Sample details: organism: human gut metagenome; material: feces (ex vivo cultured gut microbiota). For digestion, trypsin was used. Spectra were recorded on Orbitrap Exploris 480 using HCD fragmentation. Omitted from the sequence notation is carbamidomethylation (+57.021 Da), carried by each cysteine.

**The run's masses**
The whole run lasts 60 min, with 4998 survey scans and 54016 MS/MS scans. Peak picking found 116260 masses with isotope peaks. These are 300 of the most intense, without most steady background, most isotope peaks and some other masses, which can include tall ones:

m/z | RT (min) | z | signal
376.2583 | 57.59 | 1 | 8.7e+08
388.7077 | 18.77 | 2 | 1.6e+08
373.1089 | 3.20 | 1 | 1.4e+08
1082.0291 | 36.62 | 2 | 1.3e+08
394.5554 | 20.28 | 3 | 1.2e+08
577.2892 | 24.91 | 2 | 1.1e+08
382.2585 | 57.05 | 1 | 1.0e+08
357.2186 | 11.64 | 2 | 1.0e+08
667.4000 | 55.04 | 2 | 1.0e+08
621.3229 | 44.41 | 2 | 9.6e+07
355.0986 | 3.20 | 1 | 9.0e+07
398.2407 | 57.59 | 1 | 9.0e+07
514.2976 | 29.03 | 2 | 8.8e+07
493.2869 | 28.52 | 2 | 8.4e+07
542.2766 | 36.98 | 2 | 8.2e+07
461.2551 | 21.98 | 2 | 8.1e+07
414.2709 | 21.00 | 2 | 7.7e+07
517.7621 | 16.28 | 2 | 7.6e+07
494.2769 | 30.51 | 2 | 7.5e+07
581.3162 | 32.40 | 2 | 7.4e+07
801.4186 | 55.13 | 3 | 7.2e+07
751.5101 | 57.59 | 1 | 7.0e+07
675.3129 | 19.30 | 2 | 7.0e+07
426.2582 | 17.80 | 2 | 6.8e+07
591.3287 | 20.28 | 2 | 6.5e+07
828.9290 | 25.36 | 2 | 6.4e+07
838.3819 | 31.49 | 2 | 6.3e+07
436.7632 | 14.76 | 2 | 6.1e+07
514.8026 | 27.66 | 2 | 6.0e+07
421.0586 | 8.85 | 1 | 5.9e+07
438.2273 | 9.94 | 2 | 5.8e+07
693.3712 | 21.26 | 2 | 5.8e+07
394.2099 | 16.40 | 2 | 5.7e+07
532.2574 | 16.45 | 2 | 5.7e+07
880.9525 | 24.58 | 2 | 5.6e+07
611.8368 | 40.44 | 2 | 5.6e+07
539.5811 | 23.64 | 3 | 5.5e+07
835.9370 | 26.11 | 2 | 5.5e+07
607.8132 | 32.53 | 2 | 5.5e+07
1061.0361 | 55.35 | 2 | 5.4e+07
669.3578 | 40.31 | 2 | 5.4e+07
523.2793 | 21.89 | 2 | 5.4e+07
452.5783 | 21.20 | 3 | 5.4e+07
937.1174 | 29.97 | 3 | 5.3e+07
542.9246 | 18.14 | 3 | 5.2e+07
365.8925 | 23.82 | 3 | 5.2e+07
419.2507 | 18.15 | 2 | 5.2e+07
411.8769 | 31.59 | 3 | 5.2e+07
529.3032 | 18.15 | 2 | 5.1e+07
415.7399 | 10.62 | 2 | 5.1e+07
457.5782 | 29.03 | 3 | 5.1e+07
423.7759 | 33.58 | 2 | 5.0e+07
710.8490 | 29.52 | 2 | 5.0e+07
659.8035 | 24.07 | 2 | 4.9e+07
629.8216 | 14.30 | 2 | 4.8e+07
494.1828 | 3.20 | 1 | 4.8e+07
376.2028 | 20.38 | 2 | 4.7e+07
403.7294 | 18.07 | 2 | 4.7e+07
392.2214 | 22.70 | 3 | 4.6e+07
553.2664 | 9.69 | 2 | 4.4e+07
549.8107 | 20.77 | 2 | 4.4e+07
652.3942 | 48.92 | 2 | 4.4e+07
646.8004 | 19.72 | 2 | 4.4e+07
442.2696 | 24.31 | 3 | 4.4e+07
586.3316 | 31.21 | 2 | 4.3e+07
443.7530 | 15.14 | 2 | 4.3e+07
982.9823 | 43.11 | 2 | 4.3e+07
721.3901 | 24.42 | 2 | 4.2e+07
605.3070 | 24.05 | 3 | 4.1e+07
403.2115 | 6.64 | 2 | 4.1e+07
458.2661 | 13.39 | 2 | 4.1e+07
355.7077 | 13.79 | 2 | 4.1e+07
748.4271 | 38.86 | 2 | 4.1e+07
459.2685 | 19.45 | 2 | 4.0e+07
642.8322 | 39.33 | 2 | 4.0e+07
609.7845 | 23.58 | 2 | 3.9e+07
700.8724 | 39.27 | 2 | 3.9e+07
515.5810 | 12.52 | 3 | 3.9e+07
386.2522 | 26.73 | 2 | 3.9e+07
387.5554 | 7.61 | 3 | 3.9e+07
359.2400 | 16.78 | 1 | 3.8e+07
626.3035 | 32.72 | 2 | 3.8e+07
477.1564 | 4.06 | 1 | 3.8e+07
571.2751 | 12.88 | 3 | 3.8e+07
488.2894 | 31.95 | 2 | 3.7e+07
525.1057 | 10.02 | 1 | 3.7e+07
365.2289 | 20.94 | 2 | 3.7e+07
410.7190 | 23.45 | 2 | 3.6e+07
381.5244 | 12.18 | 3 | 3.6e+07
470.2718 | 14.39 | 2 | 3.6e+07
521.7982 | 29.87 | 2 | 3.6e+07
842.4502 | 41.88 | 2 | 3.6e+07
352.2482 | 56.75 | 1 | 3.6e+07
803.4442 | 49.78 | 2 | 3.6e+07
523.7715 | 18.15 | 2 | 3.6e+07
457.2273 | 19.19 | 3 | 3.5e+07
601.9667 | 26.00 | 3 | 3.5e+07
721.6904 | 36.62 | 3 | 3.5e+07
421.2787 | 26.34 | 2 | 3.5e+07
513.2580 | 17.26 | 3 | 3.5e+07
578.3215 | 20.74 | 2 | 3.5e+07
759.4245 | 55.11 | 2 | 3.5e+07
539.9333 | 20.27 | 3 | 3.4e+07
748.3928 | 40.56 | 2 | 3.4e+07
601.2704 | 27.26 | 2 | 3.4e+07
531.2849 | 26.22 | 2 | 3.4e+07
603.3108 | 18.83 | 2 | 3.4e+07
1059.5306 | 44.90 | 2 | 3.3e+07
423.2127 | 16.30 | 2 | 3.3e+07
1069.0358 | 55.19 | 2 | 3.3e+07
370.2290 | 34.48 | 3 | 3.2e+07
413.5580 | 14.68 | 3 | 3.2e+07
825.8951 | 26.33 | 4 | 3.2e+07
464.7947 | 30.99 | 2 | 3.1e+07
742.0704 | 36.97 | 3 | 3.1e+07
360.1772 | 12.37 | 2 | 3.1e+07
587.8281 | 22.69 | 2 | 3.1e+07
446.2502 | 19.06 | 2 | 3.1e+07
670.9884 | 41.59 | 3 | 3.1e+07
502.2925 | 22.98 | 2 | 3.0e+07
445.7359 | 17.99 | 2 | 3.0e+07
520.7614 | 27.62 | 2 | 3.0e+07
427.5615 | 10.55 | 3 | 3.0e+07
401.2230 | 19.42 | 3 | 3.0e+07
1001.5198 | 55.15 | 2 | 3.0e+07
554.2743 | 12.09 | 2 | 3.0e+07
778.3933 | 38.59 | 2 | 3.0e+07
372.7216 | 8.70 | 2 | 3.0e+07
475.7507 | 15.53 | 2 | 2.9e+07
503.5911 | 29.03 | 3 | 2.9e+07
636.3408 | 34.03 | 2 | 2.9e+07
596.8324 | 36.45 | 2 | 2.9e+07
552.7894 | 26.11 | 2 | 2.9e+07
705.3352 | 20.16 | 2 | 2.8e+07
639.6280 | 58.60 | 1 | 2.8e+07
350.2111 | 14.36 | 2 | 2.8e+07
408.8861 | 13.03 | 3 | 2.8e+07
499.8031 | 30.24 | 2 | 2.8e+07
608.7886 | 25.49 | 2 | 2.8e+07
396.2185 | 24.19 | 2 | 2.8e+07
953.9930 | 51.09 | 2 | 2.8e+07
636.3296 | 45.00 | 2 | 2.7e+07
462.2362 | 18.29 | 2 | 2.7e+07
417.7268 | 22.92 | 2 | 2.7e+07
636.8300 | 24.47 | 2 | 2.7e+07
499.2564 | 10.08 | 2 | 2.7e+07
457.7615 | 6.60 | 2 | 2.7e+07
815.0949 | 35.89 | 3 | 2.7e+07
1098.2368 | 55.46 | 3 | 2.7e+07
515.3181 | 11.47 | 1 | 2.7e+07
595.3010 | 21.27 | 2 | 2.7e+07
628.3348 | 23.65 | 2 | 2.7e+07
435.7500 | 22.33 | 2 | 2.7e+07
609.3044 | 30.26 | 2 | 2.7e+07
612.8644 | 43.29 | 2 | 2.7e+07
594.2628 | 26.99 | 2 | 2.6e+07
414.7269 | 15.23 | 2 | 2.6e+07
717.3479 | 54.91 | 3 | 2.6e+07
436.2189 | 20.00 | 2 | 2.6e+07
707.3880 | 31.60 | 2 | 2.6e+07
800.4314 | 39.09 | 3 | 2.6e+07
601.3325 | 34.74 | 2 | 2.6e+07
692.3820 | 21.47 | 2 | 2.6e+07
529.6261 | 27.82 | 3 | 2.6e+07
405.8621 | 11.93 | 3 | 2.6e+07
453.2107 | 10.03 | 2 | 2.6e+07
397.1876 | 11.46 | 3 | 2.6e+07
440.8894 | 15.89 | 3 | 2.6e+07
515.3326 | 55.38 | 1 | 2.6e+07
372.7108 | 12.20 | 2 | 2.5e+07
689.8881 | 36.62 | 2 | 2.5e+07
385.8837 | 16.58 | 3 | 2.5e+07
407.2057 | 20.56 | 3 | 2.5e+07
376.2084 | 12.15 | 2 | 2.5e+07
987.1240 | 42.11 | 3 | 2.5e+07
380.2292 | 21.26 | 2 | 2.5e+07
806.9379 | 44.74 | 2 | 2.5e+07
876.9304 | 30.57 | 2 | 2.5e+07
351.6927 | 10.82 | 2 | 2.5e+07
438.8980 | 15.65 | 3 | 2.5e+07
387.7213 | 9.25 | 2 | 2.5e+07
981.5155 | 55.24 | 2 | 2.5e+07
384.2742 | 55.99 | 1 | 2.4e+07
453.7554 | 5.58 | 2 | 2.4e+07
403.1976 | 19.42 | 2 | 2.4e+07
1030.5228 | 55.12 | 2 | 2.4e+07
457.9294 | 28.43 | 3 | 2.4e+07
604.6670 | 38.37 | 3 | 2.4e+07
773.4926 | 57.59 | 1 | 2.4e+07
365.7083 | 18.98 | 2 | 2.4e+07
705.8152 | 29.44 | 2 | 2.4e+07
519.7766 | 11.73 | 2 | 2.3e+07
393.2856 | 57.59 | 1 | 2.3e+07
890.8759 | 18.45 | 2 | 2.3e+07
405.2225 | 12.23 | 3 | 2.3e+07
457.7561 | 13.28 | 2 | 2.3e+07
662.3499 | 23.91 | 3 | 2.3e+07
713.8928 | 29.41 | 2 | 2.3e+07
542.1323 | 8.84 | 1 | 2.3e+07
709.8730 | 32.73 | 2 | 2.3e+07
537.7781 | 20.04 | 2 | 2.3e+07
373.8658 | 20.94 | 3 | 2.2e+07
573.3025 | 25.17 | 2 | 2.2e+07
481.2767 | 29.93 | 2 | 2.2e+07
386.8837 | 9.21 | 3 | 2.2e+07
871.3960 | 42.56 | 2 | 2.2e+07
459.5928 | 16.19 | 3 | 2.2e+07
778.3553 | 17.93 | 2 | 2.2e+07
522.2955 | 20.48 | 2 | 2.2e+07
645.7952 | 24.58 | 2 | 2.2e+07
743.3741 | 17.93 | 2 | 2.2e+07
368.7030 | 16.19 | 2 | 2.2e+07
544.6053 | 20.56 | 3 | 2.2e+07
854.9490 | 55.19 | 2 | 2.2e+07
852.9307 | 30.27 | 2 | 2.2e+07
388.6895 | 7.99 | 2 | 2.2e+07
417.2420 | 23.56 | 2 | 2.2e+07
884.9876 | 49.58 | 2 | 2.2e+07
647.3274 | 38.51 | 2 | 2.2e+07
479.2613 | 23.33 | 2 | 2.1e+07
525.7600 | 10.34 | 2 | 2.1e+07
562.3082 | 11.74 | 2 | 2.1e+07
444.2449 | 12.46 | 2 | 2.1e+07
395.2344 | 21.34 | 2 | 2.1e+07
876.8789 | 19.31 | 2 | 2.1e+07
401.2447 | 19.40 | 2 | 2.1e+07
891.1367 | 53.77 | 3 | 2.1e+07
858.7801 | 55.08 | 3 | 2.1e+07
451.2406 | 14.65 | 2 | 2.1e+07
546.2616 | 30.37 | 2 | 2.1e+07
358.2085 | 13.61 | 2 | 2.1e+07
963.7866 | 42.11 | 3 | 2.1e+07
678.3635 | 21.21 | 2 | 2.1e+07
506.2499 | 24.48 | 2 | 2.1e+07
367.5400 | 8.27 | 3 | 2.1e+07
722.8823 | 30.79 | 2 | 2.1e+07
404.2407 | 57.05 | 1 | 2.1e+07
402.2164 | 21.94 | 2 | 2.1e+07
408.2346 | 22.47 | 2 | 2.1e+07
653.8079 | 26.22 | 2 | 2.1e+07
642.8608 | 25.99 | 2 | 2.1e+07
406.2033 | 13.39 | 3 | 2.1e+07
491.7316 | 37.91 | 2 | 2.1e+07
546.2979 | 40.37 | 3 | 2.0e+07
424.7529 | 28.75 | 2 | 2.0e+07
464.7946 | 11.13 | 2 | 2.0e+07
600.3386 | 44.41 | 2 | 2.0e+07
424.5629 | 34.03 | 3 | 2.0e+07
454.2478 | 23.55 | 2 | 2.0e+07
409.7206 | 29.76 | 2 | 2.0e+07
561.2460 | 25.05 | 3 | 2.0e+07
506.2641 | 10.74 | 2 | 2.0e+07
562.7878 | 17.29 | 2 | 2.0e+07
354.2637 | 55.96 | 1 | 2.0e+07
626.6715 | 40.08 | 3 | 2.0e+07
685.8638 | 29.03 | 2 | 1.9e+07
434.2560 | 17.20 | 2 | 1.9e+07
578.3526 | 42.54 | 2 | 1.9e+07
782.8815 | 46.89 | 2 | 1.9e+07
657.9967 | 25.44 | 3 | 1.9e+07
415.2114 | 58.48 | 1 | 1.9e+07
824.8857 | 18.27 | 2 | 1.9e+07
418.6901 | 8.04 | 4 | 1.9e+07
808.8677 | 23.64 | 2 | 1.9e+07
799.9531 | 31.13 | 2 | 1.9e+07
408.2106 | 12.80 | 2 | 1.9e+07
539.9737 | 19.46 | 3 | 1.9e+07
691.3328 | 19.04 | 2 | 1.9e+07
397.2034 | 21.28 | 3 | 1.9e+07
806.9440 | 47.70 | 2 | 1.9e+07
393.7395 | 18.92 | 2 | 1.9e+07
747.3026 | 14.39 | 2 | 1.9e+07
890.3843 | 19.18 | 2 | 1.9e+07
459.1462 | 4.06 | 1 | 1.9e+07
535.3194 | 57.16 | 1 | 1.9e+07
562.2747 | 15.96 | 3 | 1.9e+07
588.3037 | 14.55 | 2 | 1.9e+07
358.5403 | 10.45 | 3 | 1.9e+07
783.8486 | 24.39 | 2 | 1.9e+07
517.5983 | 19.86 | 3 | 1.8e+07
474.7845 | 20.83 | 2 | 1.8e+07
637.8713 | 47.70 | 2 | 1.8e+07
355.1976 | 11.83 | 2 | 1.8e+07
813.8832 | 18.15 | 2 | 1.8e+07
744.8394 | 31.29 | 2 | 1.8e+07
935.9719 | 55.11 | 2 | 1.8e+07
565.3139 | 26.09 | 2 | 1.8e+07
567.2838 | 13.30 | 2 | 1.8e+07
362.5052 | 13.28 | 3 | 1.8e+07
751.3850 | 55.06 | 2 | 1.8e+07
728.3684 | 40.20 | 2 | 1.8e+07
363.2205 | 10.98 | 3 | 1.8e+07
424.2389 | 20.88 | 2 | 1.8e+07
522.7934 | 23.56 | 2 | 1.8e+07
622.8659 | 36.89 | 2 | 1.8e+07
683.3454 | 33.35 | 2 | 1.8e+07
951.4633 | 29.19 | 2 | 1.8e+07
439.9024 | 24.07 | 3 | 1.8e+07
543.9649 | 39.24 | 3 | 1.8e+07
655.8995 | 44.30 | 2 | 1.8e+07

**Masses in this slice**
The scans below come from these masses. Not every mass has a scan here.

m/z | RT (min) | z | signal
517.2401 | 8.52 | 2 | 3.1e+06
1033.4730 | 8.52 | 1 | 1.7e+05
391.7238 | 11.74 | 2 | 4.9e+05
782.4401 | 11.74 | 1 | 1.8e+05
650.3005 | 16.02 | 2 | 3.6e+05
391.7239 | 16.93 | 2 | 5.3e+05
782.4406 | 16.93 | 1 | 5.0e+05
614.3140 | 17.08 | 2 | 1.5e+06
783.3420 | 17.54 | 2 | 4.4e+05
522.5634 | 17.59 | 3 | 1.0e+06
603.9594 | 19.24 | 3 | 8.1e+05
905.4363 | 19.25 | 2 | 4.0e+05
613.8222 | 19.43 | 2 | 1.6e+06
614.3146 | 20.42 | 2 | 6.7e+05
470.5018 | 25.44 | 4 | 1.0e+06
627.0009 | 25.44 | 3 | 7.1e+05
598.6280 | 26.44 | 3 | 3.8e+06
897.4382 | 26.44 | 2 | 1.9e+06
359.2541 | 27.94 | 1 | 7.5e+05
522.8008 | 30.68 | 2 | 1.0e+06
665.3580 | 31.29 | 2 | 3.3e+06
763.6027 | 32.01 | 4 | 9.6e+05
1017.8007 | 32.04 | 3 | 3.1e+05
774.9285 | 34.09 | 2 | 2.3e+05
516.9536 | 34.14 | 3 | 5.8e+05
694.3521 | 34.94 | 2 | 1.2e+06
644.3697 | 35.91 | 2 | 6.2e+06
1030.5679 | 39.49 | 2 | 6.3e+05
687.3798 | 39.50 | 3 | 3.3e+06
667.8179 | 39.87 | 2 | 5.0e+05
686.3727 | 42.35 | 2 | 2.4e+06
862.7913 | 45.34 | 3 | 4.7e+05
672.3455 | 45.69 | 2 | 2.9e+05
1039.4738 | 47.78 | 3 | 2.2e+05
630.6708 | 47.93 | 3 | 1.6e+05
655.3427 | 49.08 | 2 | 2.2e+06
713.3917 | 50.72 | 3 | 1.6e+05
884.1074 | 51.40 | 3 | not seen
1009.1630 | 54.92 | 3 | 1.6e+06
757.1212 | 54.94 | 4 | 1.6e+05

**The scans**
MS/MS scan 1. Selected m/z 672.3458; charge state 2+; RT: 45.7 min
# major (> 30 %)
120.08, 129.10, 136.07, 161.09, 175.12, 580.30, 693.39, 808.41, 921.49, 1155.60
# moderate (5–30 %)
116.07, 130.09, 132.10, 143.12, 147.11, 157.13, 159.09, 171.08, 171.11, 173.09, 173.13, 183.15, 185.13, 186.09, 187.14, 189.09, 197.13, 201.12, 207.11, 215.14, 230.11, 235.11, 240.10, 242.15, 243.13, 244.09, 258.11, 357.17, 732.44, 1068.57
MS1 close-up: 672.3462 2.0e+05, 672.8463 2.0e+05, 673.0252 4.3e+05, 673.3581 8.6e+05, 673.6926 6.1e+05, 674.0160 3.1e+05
Likeliest peptide: TSSFLDIYIER
Est. probability: 0.99
Explained peaks: 175.12 (y1+); 580.30 (y4+); 693.39 (y5+); 808.41 (y6+); 921.49 (y7+); 1068.57 (y8+); 1155.60 (y9+); 189.09 (b2+); 171.08 (b2-H2O+); 258.11 (b3-H2O+); 161.09 (a2+); 207.11 (SF-CO internal); 215.14 (IE-CO internal); 235.11 (SF internal); 243.13 (IE internal); 120.08 (immonium F); 136.07 (immonium Y)

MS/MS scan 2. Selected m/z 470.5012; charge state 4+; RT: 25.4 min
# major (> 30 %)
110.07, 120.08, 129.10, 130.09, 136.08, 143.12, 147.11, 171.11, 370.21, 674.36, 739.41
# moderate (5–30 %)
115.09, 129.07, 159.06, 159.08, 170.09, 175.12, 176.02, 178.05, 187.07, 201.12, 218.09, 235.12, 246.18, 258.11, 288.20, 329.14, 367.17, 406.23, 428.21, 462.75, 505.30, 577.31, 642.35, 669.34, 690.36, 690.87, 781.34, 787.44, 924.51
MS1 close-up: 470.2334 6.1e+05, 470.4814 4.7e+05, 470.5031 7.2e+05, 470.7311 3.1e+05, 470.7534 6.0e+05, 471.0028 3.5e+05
Likeliest peptide: VAAGEAGGITQHIGAYHVK
Est. probability: 0.99
Explained peaks: 147.11 (y1+); 246.18 (y2+); 674.36 (y6+); 787.44 (y7+); 924.51 (y8+); 462.75 (y8++); 577.31 (y10++); 690.87 (y13++); 171.11 (b2+); 428.21 (b5+); 129.10 (y1-H2O+); 130.09 (y1-NH3+); 143.12 (a2+); 129.07 (AG internal); 159.08 (GE-CO internal); 187.07 (GE internal); 258.11 (AGE internal); 329.14 (AAGE internal); 367.17 (TQH internal); 110.07 (immonium H); 136.08 (immonium Y)

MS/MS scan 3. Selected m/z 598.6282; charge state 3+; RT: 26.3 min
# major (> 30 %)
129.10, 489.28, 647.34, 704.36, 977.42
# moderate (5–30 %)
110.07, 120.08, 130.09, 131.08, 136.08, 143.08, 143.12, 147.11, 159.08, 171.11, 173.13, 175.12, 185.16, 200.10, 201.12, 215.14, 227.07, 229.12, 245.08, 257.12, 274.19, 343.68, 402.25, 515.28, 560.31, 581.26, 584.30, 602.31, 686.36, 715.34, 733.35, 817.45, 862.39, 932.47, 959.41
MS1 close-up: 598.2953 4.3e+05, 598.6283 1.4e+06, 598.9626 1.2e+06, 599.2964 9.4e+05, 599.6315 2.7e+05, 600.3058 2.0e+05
Likeliest peptide: KLDSASMEDLGSASQVR
Est. probability: 0.99
Explained peaks: 175.12 (y1+); 274.19 (y2+); 402.25 (y3+); 489.28 (y4+); 560.31 (y5+); 647.34 (y6+); 704.36 (y7+); 817.45 (y8+); 932.47 (y9+); 515.28 (b5+); 602.31 (b6+); 733.35 (b7+); 862.39 (b8+); 977.42 (b9+); 686.36 (y7-H2O+); 343.68 (y7-H2O++); 584.30 (b6-H2O+); 715.34 (b7-H2O+); 959.41 (b9-H2O+); 131.08 (SA-CO internal); 143.12 (LG-CO internal); 159.08 (SA internal); 171.11 (LG internal); 201.12 (LD-CO internal); 227.07 (ED-H2O internal); 229.12 (LD internal); 245.08 (ED internal)

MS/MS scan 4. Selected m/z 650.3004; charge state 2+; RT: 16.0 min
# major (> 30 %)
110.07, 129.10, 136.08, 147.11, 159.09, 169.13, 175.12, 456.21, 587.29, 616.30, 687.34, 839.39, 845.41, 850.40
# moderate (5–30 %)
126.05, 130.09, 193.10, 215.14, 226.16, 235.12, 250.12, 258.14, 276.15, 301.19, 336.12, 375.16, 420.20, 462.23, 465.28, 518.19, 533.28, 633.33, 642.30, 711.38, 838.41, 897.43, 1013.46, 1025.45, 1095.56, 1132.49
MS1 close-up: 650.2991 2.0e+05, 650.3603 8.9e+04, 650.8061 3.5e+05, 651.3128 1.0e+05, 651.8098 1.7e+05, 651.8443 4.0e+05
Likeliest peptide: ATNYYAPQSER
Est. probability: 0.95
Explained peaks: 175.12 (y1+); 616.30 (y5+); 687.34 (y6+); 850.40 (y7+); 1013.46 (y8+); 136.08 (immonium Y)

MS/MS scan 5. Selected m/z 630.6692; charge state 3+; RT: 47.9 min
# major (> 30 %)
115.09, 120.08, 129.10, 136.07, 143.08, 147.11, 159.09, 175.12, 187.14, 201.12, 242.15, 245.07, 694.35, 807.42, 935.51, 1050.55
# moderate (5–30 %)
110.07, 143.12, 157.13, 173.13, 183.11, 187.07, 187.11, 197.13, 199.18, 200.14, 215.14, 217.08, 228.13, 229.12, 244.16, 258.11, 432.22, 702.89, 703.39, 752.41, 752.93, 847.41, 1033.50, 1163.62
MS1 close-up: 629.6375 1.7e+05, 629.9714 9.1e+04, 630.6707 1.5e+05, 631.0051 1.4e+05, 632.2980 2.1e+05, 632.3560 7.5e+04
Likeliest peptide: AADEVGALIDKIYVQER
Est. probability: 0.99
Explained peaks: 175.12 (y1+); 432.22 (y3+); 694.35 (y5+); 807.42 (y6+); 935.51 (y7+); 1050.55 (y8+); 1163.62 (y9+); 702.89 (y12++); 752.41 (y13++); 143.08 (b2+); 258.11 (b3+); 115.09 (a2+); 228.13 (VGA internal); 242.15 (GAL internal); 136.07 (immonium Y); 703.39 (y12++ iso1)

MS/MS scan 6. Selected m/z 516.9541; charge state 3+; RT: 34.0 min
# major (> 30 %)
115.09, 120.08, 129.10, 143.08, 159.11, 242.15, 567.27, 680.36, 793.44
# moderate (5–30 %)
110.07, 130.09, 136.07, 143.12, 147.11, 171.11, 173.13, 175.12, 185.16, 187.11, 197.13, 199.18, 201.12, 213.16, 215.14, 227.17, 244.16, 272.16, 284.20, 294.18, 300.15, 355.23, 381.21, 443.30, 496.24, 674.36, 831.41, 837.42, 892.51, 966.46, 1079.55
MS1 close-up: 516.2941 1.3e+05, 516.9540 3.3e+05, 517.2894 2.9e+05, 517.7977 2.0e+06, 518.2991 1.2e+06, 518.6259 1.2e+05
Likeliest peptide: SVGILLEYCAPAKK
Est. probability: 0.99
Explained peaks: 147.11 (y1+); 443.30 (y4+); 674.36 (y6+); 837.42 (y7+); 966.46 (y8+); 1079.55 (y9+); 187.11 (b2+); 129.10 (y1-H2O+); 130.09 (y1-NH3+); 159.11 (a2+); 136.07 (immonium Y)
Probably co-isolated: AAVLLADSFK, charge 2, m/z 517.80; its peaks: 143.08 (b2+); 242.15 (b3+); 294.18 (y2+); 355.23 (b4+); 381.21 (y3+); 496.24 (y4+); 567.27 (y5+); 680.36 (y6+); 793.44 (y7+); 892.51 (y8+)

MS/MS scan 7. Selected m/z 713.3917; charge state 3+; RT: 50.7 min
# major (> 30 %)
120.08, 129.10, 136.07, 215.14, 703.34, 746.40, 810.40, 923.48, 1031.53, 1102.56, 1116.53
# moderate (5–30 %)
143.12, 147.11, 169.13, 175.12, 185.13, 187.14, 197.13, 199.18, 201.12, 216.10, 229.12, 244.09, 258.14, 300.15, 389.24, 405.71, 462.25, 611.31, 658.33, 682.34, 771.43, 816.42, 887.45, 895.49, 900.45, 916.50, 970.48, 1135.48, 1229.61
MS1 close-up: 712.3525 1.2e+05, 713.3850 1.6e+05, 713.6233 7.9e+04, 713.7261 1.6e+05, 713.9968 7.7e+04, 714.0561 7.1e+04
Likeliest peptide: RPELDAQLIADGITQQLEK
Est. probability: 0.90
Explained peaks: 147.11 (y1+); 389.24 (y3+); 746.40 (y6+); 916.50 (y8+); 1031.53 (y9+); 1102.56 (y10+); 611.31 (b5+); 682.34 (b6+); 810.40 (b7+); 405.71 (b7++); 923.48 (b8+); 462.25 (b8++); 129.10 (y1-H2O+); 258.14 (y2-H2O+); 895.49 (a8+); 185.13 (IA internal); 187.14 (IT-CO internal); 197.13 (IT-H2O internal); 201.12 (LD-CO internal); 215.14 (IT internal); 229.12 (LD internal); 244.09 (ADG internal); 300.15 (LDA internal)

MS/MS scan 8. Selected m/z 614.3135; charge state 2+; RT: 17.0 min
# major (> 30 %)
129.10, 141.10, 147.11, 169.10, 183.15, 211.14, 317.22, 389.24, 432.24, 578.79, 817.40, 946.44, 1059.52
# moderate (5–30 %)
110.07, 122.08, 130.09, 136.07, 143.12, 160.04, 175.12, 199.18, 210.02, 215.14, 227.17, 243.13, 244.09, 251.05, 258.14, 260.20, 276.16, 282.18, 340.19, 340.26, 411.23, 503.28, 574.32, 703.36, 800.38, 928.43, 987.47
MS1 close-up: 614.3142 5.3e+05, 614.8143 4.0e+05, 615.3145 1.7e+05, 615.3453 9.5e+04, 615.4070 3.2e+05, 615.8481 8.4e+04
Likeliest peptide: APIENEAAN[+0.9840]GLK
Est. probability: 0.99
Explained peaks: 147.11 (y1+); 260.20 (y2+); 317.22 (y3+); 432.24 (y4+); 503.28 (y5+); 574.32 (y6+); 703.36 (y7+); 817.40 (y8+); 946.44 (y9+); 1059.52 (y10+); 578.79 (y11++); 169.10 (b2+); 282.18 (b3+); 411.23 (b4+); 129.10 (y1-H2O+); 130.09 (y1-NH3+); 800.38 (y8-NH3+); 928.43 (y9-H2O+); 141.10 (a2+); 183.15 (PI-CO internal); 211.14 (PI internal); 215.14 (IE-CO internal); 243.13 (IE internal); 244.09 (EN internal); 340.19 (PIE internal)

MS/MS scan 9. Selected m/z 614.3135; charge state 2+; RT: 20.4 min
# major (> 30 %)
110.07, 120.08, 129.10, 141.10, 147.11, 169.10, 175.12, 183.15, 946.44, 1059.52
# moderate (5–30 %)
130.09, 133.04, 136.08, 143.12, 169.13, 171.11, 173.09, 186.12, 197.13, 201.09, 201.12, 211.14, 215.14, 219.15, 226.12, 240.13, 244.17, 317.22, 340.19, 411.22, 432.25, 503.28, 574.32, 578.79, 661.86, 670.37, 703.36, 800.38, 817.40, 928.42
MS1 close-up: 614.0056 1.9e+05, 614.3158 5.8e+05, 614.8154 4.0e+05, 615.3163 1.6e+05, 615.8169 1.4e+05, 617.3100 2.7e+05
Same precursor as scan 8, but 3 min later. The peaks in common include that scan's y4+, y5+, y6+, y7+, y8+, y9+, y10+ and y11++.
Likeliest peptide: APIENEAAN[+0.9840]GLK
Est. probability: 0.99
Explained peaks: 147.11 (y1+); 317.22 (y3+); 432.25 (y4+); 503.28 (y5+); 574.32 (y6+); 703.36 (y7+); 817.40 (y8+); 946.44 (y9+); 1059.52 (y10+); 578.79 (y11++); 169.10 (b2+); 411.22 (b4+); 129.10 (y1-H2O+); 130.09 (y1-NH3+); 800.38 (y8-NH3+); 928.42 (y9-H2O+); 141.10 (a2+); 143.12 (GL-CO internal); 171.11 (GL internal); 173.09 (EA-CO internal); 183.15 (PI-CO internal); 201.09 (EA internal); 211.14 (PI internal); 340.19 (PIE internal)

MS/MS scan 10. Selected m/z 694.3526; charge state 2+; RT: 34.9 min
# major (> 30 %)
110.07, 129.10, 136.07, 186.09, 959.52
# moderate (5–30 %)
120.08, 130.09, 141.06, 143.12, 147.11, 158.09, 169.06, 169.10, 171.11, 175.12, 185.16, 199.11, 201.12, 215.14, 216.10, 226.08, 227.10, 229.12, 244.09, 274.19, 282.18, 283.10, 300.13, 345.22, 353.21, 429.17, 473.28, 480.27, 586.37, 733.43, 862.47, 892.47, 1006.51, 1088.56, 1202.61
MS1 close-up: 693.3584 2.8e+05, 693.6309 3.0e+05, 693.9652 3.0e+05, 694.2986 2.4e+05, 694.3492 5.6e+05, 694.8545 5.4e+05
Likeliest peptide: NANEPEFLQAVR
Est. probability: 0.99
Explained peaks: 175.12 (y1+); 274.19 (y2+); 345.22 (y3+); 473.28 (y4+); 586.37 (y5+); 733.43 (y6+); 862.47 (y7+); 959.52 (y8+); 480.27 (y8++); 1088.56 (y9+); 1202.61 (y10+); 186.09 (b2+); 300.13 (b3+); 429.17 (b4+); 169.06 (b2-NH3+); 283.10 (b3-NH3+); 158.09 (a2+); 143.12 (AV-CO internal); 171.11 (AV internal); 199.11 (EP-CO internal); 216.10 (NE-CO internal); 226.08 (NE-H2O internal); 227.10 (EP internal); 244.09 (NE internal); 120.08 (immonium F)

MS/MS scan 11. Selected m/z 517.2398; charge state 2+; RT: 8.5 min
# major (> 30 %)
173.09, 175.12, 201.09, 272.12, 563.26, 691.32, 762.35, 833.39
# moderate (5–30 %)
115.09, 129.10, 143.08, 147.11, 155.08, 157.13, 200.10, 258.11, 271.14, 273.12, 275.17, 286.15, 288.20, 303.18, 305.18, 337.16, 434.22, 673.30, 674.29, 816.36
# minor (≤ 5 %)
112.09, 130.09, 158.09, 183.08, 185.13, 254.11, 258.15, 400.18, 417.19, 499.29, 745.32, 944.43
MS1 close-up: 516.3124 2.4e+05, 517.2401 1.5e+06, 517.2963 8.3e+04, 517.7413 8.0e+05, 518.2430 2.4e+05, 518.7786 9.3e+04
Likeliest peptide: AEAAQEMQR
Est. probability: 0.99
Explained peaks: 175.12 (y1+); 303.18 (y2+); 434.22 (y3+); 563.26 (y4+); 691.32 (y5+); 762.35 (y6+); 833.39 (y7+); 201.09 (b2+); 272.12 (b3+); 158.09 (y1-NH3+); 286.15 (y2-NH3+); 417.19 (y3-NH3+); 673.30 (y5-H2O+); 674.29 (y5-NH3+); 337.16 (y5-H2O++); 745.32 (y6-NH3+); 816.36 (y7-NH3+); 183.08 (b2-H2O+); 254.11 (b3-H2O+); 173.09 (a2+); 115.09 (AA-CO internal); 143.08 (AA internal); 200.10 (AQ internal); 258.11 (QE internal); 271.14 (AAQ internal); 400.18 (EAAQ internal); 112.09 (immonium R-NH3)

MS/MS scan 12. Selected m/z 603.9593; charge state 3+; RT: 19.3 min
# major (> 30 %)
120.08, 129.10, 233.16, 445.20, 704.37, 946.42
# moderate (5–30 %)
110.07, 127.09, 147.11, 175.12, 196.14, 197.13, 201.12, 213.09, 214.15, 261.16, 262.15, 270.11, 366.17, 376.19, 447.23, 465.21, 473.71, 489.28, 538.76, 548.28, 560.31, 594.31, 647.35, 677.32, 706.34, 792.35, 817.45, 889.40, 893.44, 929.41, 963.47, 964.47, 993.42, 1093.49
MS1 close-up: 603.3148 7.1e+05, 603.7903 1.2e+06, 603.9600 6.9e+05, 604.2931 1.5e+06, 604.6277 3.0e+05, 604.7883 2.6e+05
Against scan 3, the neutral mass is about 15.99 Da heavier. Shared peaks include scan 3's y1+, y4+, y5+, y6+, y7+ and y8+. Moved by the same mass: scan 3's b9+ to 993.42.
Likeliest peptide: KLDSASM[+15.9949]EDLGSASQVR
Est. probability: 0.90
Explained peaks: 175.12 (y1+); 489.28 (y4+); 560.31 (y5+); 647.35 (y6+); 704.37 (y7+); 817.45 (y8+); 993.42 (b9+); 366.17 (b7-H2O++)

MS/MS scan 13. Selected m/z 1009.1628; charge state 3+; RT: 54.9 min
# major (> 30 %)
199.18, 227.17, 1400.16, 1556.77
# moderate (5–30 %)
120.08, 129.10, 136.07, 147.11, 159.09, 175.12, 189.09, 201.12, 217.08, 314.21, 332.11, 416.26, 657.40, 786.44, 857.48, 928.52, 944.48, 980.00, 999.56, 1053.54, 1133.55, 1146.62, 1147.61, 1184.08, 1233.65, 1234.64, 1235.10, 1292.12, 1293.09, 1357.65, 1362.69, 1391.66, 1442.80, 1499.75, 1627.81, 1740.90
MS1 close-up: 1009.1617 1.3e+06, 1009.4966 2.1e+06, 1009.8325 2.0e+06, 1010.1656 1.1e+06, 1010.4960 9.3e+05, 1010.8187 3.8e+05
Likeliest peptide: LLSEDTTCFAFLAGHESFAAAEGAIGIAR
Est. probability: 0.99
Explained peaks: 175.12 (y1+); 416.26 (y4+); 657.40 (y7+); 786.44 (y8+); 857.48 (y9+); 928.52 (y10+); 999.56 (y11+); 1146.62 (y12+); 1233.65 (y13+); 1362.69 (y14+); 1499.75 (y15+); 1556.77 (y16+); 1627.81 (y17+); 1740.90 (y18+); 944.48 (y19++); 980.00 (y20++); 1053.54 (y21++); 1133.55 (y22++); 1184.08 (y23++); 1292.12 (y25++); 1400.16 (y27++); 227.17 (b2+); 314.21 (b3+); 199.18 (a2+); 189.09 (SE-CO internal); 201.12 (LS internal); 217.08 (SE internal); 332.11 (SED internal); 120.08 (immonium F)

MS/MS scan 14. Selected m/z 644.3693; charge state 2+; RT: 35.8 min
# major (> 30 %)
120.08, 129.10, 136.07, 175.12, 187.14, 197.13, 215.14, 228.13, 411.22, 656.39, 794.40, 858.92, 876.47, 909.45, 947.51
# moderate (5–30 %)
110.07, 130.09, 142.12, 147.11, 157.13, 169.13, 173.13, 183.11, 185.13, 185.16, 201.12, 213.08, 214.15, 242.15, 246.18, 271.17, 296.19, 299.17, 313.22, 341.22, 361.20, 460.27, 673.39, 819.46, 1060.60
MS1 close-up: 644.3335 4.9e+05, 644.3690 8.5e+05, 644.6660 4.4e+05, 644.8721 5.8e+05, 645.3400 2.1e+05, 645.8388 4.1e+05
Likeliest peptide: AGVLAGYPVVDVK
Est. probability: 0.99
Explained peaks: 147.11 (y1+); 246.18 (y2+); 361.20 (y3+); 460.27 (y4+); 656.39 (y6+); 819.46 (y7+); 876.47 (y8+); 947.51 (y9+); 1060.60 (y10+); 228.13 (b3+); 341.22 (b4+); 129.10 (y1-H2O+); 130.09 (y1-NH3+); 313.22 (a4+); 157.13 (LA-CO internal); 169.13 (PV-CO internal); 185.13 (LA internal); 197.13 (PV internal); 242.15 (LAG internal); 296.19 (PVV internal); 411.22 (PVVD internal); 136.07 (immonium Y)

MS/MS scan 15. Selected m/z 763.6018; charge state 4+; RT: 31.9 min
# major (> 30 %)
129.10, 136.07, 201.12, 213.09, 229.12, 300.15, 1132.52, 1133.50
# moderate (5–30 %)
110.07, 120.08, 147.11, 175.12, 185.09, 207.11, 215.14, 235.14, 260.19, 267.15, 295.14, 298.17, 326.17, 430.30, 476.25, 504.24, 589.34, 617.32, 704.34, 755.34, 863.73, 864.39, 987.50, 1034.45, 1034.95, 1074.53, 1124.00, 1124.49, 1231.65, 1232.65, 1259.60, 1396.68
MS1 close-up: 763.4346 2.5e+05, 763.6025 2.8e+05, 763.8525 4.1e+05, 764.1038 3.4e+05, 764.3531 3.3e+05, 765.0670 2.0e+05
Likeliest peptide: VEAYPDIPVCMHQDHGQSPSVCQGAIR
Est. probability: 0.90
Explained peaks: 175.12 (y1+); 704.34 (y6+); 987.50 (y9+); 1074.53 (y10+); 1259.60 (y12+); 1396.68 (y13+); 1034.45 (y18++); 755.34 (y20+++); 863.73 (y23+++); 229.12 (b2+); 300.15 (b3+); 1124.00 (y20-NH3++); 201.12 (a2+); 185.09 (SP internal); 213.09 (PD internal); 326.17 (PDI internal); 110.07 (immonium H); 136.07 (immonium Y); 1034.95 (y18++ iso1)

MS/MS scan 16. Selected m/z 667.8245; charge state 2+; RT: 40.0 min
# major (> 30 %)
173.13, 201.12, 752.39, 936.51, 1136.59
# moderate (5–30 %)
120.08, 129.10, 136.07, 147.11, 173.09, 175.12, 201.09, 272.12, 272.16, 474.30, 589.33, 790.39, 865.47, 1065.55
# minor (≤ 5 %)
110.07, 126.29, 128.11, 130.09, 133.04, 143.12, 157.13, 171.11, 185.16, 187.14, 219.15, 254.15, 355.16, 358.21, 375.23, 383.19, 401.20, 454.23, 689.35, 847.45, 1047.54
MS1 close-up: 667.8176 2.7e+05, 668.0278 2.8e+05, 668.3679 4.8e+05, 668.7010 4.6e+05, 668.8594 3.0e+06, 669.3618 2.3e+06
Likeliest peptide: LGCDVPWAFNR
Est. probability: 0.90
Explained peaks: 175.12 (y1+); 790.39 (y6+); 171.11 (b2+); 143.12 (a2+); 120.08 (immonium F); 133.04 (immonium C(cam))

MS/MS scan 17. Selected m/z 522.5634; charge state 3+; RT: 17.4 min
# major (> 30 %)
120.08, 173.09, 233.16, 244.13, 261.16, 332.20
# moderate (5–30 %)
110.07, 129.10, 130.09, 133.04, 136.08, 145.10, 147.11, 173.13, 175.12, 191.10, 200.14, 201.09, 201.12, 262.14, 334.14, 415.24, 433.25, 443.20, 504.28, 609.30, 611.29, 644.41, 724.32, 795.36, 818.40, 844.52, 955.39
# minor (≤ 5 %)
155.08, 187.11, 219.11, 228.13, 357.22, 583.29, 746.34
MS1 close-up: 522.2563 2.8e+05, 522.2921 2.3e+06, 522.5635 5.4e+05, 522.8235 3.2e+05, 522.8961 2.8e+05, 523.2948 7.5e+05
Likeliest peptide: GRDNPACADSEFAR
Est. probability: 0.90
Explained peaks: 175.12 (y1+); 609.30 (y5+); 724.32 (y6+); 795.36 (y7+); 955.39 (y8+); 443.20 (b4+); 611.29 (b6+); 583.29 (a6+); 120.08 (immonium F); 133.04 (immonium C(cam))

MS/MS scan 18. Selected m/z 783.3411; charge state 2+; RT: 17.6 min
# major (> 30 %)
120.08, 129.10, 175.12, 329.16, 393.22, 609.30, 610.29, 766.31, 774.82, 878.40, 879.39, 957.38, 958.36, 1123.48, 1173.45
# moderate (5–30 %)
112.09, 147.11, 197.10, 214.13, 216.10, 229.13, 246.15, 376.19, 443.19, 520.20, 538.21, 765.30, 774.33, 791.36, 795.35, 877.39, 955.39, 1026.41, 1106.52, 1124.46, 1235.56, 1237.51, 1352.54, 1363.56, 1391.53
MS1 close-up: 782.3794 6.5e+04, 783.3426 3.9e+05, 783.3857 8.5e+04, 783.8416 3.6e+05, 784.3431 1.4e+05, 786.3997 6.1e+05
The same neutral mass as scan 17, in a different charge state and at about the same time. The peaks in common include that scan's b4+, y1+, y5+, y7+ and y8+.
Likeliest peptide: GRDNPACADSEFAR
Est. probability: 0.99
Explained peaks: 175.12 (y1+); 246.15 (y2+); 393.22 (y3+); 609.30 (y5+); 795.35 (y7+); 955.39 (y8+); 1026.41 (y9+); 1123.48 (y10+); 1237.51 (y11+); 1352.54 (y12+); 214.13 (b2+); 329.16 (b3+); 443.19 (b4+); 957.38 (b9+); 1173.45 (b11+); 1391.53 (b13+); 229.13 (y2-NH3+); 376.19 (y3-NH3+); 197.10 (b2-NH3+); 1363.56 (a13+); 774.33 (precursor-H2O++); 774.82 (precursor-NH3++); 112.09 (immonium R-NH3); 120.08 (immonium F)

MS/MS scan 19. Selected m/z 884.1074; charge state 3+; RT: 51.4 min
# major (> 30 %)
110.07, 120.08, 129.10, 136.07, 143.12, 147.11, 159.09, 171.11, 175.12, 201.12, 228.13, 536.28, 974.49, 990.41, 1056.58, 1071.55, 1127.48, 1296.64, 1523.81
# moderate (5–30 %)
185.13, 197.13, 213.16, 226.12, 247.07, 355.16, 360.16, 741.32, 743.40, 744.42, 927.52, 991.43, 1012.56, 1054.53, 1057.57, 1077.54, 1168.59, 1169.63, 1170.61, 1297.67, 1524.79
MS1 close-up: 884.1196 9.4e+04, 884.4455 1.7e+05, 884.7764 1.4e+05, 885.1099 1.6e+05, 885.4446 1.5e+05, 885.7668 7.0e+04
Likeliest peptide: [-17.0265]-QRYEDLMAHPEQIEAILQQGAAR
Est. probability: 0.90
Explained peaks: 175.12 (y1+); 743.40 (y7+); 927.52 (y9+); 1056.58 (y10+); 1523.81 (y14+); 1127.48 (b9+); 741.32 (b12++); 355.16 (PEQ internal); 360.16 (DLM internal); 110.07 (immonium H); 136.07 (immonium Y)

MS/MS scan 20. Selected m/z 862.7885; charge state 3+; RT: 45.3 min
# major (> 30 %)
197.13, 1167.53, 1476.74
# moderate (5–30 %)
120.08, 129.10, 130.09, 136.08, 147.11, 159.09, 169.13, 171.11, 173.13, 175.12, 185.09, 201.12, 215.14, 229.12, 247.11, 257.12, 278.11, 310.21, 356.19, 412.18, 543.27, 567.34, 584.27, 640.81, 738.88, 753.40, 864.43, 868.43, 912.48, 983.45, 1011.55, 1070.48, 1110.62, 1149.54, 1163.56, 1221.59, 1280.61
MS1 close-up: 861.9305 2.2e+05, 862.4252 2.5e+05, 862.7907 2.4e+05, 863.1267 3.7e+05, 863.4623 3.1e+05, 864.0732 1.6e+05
Likeliest peptide: LDGGSIIGQAVVPVLPSDDADALAHR
Est. probability: 0.99
Explained peaks: 175.12 (y1+); 567.34 (y5+); 753.40 (y7+); 868.43 (y8+); 983.45 (y9+); 1070.48 (y10+); 1167.53 (y11+); 584.27 (y11++); 1280.61 (y12+); 640.81 (y12++); 1476.74 (y14+); 738.88 (y14++); 229.12 (b2+); 543.27 (b6+); 912.48 (b10+); 1011.55 (b11+); 1110.62 (b12+); 1149.54 (y11-H2O+); 412.18 (b5-H2O+); 201.12 (a2+); 169.13 (VP-CO internal); 171.11 (IG internal); 185.09 (PS internal); 197.13 (VP internal); 257.12 (GQA internal); 310.21 (PVL internal); 356.19 (GQAV internal)

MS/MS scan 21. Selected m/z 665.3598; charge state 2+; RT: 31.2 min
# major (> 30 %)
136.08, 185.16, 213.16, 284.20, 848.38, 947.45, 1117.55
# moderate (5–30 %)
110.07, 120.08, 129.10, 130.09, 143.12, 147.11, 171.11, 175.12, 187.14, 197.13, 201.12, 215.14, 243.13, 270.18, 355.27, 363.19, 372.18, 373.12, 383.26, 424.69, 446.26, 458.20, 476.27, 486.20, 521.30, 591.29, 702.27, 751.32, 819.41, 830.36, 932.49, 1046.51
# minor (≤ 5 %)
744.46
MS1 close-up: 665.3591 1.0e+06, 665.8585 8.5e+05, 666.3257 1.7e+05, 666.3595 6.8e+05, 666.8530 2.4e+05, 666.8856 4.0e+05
Likeliest peptide: LVAVVPCDITDK
Est. probability: 0.99
Explained peaks: 147.11 (y1+); 363.19 (y3+); 476.27 (y4+); 591.29 (y5+); 751.32 (y6+); 848.38 (y7+); 424.69 (y7++); 947.45 (y8+); 1046.51 (y9+); 1117.55 (y10+); 213.16 (b2+); 284.20 (b3+); 383.26 (b4+); 129.10 (y1-H2O+); 130.09 (y1-NH3+); 830.36 (y7-H2O+); 185.16 (a2+); 355.27 (a4+); 143.12 (VA-CO internal); 171.11 (VA internal); 187.14 (IT-CO internal); 197.13 (VP internal); 215.14 (IT internal); 270.18 (VAV internal); 373.12 (PCD internal); 486.20 (PCDI internal); 702.27 (PCDITD internal)

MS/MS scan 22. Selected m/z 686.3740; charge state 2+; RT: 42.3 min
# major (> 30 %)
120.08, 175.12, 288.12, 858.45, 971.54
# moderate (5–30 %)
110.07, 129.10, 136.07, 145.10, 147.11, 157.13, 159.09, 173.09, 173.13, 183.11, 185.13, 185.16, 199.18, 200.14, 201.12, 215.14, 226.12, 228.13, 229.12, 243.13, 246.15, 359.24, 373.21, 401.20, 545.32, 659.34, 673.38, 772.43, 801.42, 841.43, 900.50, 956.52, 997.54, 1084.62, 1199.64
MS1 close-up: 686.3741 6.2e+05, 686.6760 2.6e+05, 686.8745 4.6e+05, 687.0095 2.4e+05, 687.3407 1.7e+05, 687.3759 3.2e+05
Likeliest peptide: TADLLGQQWLAR
Est. probability: 0.99
Explained peaks: 175.12 (y1+); 246.15 (y2+); 359.24 (y3+); 545.32 (y4+); 673.38 (y5+); 858.45 (y7+); 971.54 (y8+); 1084.62 (y9+); 1199.64 (y10+); 173.09 (b2+); 288.12 (b3+); 401.20 (b4+); 841.43 (y7-NH3+); 145.10 (a2+); 373.21 (a4+); 157.13 (LA-CO internal); 185.13 (LA internal); 201.12 (DL-CO internal); 229.12 (DL internal); 159.09 (immonium W)

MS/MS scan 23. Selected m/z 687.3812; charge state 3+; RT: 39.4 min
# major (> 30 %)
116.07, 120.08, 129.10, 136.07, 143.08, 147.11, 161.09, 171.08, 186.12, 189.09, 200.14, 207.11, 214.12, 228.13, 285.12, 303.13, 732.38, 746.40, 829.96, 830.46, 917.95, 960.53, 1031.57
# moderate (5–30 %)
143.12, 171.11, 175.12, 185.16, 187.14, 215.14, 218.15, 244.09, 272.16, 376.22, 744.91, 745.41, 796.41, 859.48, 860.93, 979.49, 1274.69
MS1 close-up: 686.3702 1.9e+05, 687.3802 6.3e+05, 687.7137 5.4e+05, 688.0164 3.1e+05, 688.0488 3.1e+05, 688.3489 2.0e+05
Likeliest peptide: STNVGLTLDKATLEQLGTAK
Est. probability: 0.99
Explained peaks: 147.11 (y1+); 218.15 (y2+); 376.22 (y4+); 746.40 (y7+); 859.48 (y8+); 960.53 (y9+); 1031.57 (y10+); 1274.69 (y12+); 744.91 (y14++); 829.96 (y16++); 189.09 (b2+); 303.13 (b3+); 129.10 (y1-H2O+); 200.14 (y2-H2O+); 171.08 (b2-H2O+); 285.12 (b3-H2O+); 161.09 (a2+); 272.16 (GLT internal); 745.41 (y14++ iso1); 830.46 (y16++ iso1)

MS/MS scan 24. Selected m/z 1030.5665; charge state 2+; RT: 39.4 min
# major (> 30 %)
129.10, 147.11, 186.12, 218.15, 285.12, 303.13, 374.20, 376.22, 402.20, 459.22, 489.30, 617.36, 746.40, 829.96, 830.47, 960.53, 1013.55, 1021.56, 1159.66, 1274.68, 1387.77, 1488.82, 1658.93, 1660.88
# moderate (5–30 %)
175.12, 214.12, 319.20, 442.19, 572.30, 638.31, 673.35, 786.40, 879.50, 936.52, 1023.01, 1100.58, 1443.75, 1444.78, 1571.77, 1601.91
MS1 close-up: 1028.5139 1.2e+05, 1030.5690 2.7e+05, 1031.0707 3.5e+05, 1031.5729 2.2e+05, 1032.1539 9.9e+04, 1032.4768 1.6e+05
The same neutral mass as scan 23, in a different charge state and at about the same time. Recurring here: scan 23's b3+, y1+, y2+, y4+, y7+, y9+, y12+ and y16++.
Likeliest peptide: STNVGLTLDKATLEQLGTAK
Est. probability: 0.99
Explained peaks: 147.11 (y1+); 218.15 (y2+); 319.20 (y3+); 376.22 (y4+); 489.30 (y5+); 617.36 (y6+); 746.40 (y7+); 960.53 (y9+); 1159.66 (y11+); 1274.68 (y12+); 1387.77 (y13+); 1488.82 (y14+); 1601.91 (y15+); 1658.93 (y16+); 829.96 (y16++); 879.50 (y17++); 936.52 (y18++); 303.13 (b3+); 402.20 (b4+); 459.22 (b5+); 572.30 (b6+); 673.35 (b7+); 1100.58 (b11+); 1443.75 (b14+); 786.40 (b15++); 129.10 (y1-H2O+); 1013.55 (y10-H2O+); 285.12 (b3-H2O+); 442.19 (b5-NH3+); 374.20 (a4+); 1021.56 (precursor-H2O++); 186.12 (NV-CO internal); 214.12 (NV internal); 830.47 (y16++ iso1)

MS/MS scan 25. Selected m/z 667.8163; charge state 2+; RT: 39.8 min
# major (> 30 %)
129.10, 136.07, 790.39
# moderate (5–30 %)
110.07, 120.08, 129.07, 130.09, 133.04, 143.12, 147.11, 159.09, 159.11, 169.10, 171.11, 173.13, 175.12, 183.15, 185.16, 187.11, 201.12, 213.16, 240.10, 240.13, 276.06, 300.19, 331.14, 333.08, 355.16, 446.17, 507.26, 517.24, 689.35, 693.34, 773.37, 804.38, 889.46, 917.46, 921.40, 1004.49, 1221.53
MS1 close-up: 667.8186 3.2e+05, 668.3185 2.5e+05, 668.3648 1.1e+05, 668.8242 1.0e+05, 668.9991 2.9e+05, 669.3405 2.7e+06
The same precursor as scan 16 and at about the same time. Shared peaks include that scan's b2+, y1+ and y6+.
Likeliest peptide: LGCDVPWAFNR
Est. probability: 0.99
Explained peaks: 175.12 (y1+); 507.26 (y4+); 693.34 (y5+); 790.39 (y6+); 889.46 (y7+); 1004.49 (y8+); 1221.53 (y10+); 171.11 (b2+); 331.14 (b3+); 446.17 (b4+); 773.37 (y6-NH3+); 143.12 (a2+); 333.08 (GCD internal); 120.08 (immonium F); 133.04 (immonium C(cam)); 159.09 (immonium W)

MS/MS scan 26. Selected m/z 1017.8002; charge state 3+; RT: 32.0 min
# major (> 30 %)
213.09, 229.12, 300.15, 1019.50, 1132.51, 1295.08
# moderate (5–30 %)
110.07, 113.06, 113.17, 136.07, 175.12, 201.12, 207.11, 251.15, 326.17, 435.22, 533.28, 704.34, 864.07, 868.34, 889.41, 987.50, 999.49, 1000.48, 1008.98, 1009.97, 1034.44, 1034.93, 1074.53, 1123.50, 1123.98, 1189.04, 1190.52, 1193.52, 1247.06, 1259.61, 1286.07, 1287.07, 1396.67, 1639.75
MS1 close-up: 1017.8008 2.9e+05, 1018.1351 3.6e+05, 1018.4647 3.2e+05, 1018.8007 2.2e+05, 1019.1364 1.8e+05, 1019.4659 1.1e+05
The same neutral mass as scan 15, at another charge and at about the same time. Shared peaks include scan 15's b3+, y1+, y6+, y9+, y10+, y12+, y13+ and y18++.
Likeliest peptide: VEAYPDIPVCMHQDHGQSPSVCQGAIR
Est. probability: 0.99
Explained peaks: 175.12 (y1+); 704.34 (y6+); 987.50 (y9+); 1074.53 (y10+); 1259.61 (y12+); 1396.67 (y13+); 1639.75 (y15+); 1034.44 (y18++); 1132.51 (y20++); 1189.04 (y21++); 1295.08 (y23++); 229.12 (b2+); 300.15 (b3+); 1123.50 (y20-H2O++); 1123.98 (y20-NH3++); 1286.07 (y23-H2O++); 201.12 (a2+); 213.09 (PD internal); 326.17 (PDI internal); 110.07 (immonium H); 136.07 (immonium Y)

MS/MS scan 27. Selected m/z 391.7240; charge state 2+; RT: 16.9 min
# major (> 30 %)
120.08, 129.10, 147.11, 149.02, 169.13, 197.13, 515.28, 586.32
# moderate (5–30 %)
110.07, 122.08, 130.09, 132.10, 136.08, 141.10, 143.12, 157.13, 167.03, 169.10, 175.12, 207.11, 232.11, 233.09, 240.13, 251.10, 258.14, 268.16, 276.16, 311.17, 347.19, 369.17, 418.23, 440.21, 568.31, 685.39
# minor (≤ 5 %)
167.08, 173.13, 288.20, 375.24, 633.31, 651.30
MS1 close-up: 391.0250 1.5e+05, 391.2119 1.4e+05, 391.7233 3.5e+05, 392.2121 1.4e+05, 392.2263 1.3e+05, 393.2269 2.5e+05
Likeliest peptide: PVAPAAEK
Est. probability: 0.99
Explained peaks: 147.11 (y1+); 276.16 (y2+); 347.19 (y3+); 418.23 (y4+); 515.28 (y5+); 258.14 (y5++); 586.32 (y6+); 685.39 (y7+); 197.13 (b2+); 268.16 (b3+); 129.10 (y1-H2O+); 130.09 (y1-NH3+); 568.31 (y6-H2O+); 169.13 (a2+); 141.10 (AP-CO internal); 169.10 (AP internal); 240.13 (APA internal); 311.17 (APAA internal); 369.17 (PAAE internal)

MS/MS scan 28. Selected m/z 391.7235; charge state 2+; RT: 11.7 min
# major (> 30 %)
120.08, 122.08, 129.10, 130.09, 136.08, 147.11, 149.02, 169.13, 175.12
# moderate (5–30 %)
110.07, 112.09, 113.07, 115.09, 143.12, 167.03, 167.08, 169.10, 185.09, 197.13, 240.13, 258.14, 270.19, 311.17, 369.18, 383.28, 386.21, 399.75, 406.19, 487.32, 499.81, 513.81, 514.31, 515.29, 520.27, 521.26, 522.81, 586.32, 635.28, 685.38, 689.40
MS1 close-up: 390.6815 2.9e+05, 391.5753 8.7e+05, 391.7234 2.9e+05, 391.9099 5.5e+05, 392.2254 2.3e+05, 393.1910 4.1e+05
Same precursor as scan 27, but 5 min earlier. The peaks in common include that scan's b2+, y1+, y5+, y5++ and y6+.
Likeliest peptide: PVAPAAEK
Est. probability: 0.98
Explained peaks: 147.11 (y1+); 515.29 (y5+); 258.14 (y5++); 586.32 (y6+); 197.13 (b2+); 129.10 (y1-H2O+); 130.09 (y1-NH3+); 169.13 (a2+); 240.13 (APA internal); 311.17 (APAA internal); 369.18 (PAAE internal)

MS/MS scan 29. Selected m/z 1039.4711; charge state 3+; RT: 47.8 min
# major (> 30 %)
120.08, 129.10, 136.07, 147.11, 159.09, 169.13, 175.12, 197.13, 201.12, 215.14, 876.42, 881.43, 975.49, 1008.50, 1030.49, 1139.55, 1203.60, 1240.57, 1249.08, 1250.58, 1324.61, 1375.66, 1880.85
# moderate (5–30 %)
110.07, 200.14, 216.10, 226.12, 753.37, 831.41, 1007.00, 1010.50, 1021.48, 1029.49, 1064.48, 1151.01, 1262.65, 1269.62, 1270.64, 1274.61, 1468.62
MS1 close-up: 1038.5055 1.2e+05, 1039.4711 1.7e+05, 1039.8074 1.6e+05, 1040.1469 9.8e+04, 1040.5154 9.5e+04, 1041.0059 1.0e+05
Likeliest peptide: MDGDSLPVSSFVANANGEWEQGASAYEKR isolated at M+1
Est. probability: 0.60
Explained peaks: 175.12 (y1+); 753.37 (y6+); 881.43 (y8+); 1324.61 (y11+); 1880.85 (y17+); 1151.01 (y21++); 1249.08 (y23++); 1240.57 (y23-NH3++); 216.10 (GAS internal); 120.08 (immonium F); 136.07 (immonium Y); 159.09 (immonium W)

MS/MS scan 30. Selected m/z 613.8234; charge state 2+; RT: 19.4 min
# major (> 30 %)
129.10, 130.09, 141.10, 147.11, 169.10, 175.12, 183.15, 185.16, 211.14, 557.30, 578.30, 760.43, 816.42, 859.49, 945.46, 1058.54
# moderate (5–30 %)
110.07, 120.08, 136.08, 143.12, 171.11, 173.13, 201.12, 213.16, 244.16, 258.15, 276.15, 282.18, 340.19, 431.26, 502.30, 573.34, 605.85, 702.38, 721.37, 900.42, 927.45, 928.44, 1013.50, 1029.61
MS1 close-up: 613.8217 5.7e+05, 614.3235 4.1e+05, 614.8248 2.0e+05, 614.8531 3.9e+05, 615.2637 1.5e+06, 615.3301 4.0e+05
Relative to scan 8, this peptide measures about 0.98 Da lighter. The peaks in common include scan 8's b2+, b3+ and y1+. Moved by the same mass: that scan's y4+ to 431.26, y5+ to 502.30, y6+ to 573.34, y7+ to 702.38, y8+ to 816.42.
Likeliest peptide: APIENEAANGLK
Est. probability: 0.99
Explained peaks: 147.11 (y1+); 431.26 (y4+); 502.30 (y5+); 573.34 (y6+); 702.38 (y7+); 816.42 (y8+); 945.46 (y9+); 1058.54 (y10+); 578.30 (y11++); 169.10 (b2+); 282.18 (b3+); 129.10 (y1-H2O+); 130.09 (y1-NH3+); 927.45 (y9-H2O+); 928.44 (y9-NH3+); 141.10 (a2+); 143.12 (GL-CO internal); 171.11 (GL internal); 183.15 (PI-CO internal); 211.14 (PI internal); 340.19 (PIE internal)

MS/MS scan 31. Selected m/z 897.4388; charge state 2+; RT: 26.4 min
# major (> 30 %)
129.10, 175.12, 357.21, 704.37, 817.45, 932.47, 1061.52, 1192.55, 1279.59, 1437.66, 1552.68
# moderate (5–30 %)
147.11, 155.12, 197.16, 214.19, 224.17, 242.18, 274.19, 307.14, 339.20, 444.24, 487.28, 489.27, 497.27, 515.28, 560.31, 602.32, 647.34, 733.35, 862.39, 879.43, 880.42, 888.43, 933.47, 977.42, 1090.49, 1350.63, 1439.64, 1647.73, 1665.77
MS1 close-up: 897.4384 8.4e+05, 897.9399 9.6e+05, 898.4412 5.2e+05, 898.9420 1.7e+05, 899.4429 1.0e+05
The same neutral mass as scan 3, in a different charge state and at about the same time. Recurring here: that scan's y1+, y2+, y4+, y5+, y6+, y7+, y8+ and y9+.
Likeliest peptide: KLDSASMEDLGSASQVR
Est. probability: 0.99
Explained peaks: 175.12 (y1+); 274.19 (y2+); 489.27 (y4+); 560.31 (y5+); 647.34 (y6+); 704.37 (y7+); 817.45 (y8+); 932.47 (y9+); 1061.52 (y10+); 1192.55 (y11+); 1279.59 (y12+); 1350.63 (y13+); 1437.66 (y14+); 1552.68 (y15+); 1665.77 (y16+); 242.18 (b2+); 357.21 (b3+); 444.24 (b4+); 515.28 (b5+); 602.32 (b6+); 733.35 (b7+); 862.39 (b8+); 977.42 (b9+); 1090.49 (b10+); 224.17 (b2-H2O+); 339.20 (b3-H2O+); 497.27 (b5-H2O+); 214.19 (a2+); 487.28 (a5+); 888.43 (precursor-H2O++)

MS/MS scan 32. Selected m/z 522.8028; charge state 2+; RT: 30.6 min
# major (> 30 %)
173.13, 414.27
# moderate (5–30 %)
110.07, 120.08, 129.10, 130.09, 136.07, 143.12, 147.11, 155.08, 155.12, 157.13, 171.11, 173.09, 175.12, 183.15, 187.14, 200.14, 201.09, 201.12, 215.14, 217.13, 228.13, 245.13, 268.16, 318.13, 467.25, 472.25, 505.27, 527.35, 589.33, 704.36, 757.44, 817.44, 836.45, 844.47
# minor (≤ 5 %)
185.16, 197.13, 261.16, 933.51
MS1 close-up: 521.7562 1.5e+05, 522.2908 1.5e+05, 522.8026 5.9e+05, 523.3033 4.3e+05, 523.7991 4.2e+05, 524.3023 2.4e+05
Likeliest peptide: SLSTEIPGIK
Est. probability: 0.90
Explained peaks: 147.11 (y1+); 414.27 (y4+); 527.35 (y5+); 757.44 (y7+); 844.47 (y8+); 201.12 (b2+); 129.10 (y1-H2O+); 130.09 (y1-NH3+); 173.13 (a2+); 143.12 (GI-CO internal); 155.08 (PG internal); 171.11 (GI internal); 268.16 (IPG internal); 318.13 (STE internal)

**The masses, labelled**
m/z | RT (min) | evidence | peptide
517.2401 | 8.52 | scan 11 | AEAAQEMQR
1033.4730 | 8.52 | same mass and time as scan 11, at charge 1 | AEAAQEMQR
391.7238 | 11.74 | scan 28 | PVAPAAEK
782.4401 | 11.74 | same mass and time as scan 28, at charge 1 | PVAPAAEK
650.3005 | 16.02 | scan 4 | ATNYYAPQSER
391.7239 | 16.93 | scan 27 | PVAPAAEK
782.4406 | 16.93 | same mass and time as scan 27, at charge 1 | PVAPAAEK
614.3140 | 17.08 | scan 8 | APIENEAAN[+0.9840]GLK
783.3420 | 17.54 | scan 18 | GRDNPACADSEFAR
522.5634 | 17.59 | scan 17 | GRDNPACADSEFAR
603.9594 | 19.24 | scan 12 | KLDSASM[+15.9949]EDLGSASQVR
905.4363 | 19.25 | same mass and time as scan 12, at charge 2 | KLDSASM[+15.9949]EDLGSASQVR
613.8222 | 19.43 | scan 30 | APIENEAANGLK
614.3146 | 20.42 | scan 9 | APIENEAAN[+0.9840]GLK
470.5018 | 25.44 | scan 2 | VAAGEAGGITQHIGAYHVK
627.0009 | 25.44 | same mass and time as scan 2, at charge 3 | VAAGEAGGITQHIGAYHVK
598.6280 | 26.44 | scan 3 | KLDSASMEDLGSASQVR
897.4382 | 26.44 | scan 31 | KLDSASMEDLGSASQVR
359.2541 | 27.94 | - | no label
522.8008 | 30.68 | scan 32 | SLSTEIPGIK
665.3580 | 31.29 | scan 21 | LVAVVPCDITDK
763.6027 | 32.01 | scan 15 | VEAYPDIPVCMHQDHGQSPSVCQGAIR
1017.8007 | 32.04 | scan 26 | VEAYPDIPVCMHQDHGQSPSVCQGAIR
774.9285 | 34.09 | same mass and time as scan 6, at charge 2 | SVGILLEYCAPAKK
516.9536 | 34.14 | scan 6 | SVGILLEYCAPAKK
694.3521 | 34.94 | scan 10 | NANEPEFLQAVR
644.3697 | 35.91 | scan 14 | AGVLAGYPVVDVK
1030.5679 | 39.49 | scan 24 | STNVGLTLDKATLEQLGTAK
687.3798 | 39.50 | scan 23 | STNVGLTLDKATLEQLGTAK
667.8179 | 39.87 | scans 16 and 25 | LGCDVPWAFNR
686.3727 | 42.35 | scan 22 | TADLLGQQWLAR
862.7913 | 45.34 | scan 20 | LDGGSIIGQAVVPVLPSDDADALAHR
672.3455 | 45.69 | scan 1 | TSSFLDIYIER
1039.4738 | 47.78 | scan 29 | MDGDSLPVSSFVANANGEWEQGASAYEKR isolated at M+1 (uncertain)
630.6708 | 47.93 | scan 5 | AADEVGALIDKIYVQER
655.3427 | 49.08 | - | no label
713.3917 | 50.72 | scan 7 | RPELDAQLIADGITQQLEK
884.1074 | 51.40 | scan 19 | [-17.0265]-QRYEDLMAHPEQIEAILQQGAAR
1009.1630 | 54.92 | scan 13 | LLSEDTTCFAFLAGHESFAAAEGAIGIAR
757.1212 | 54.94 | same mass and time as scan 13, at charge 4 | LLSEDTTCFAFLAGHESFAAAEGAIGIAR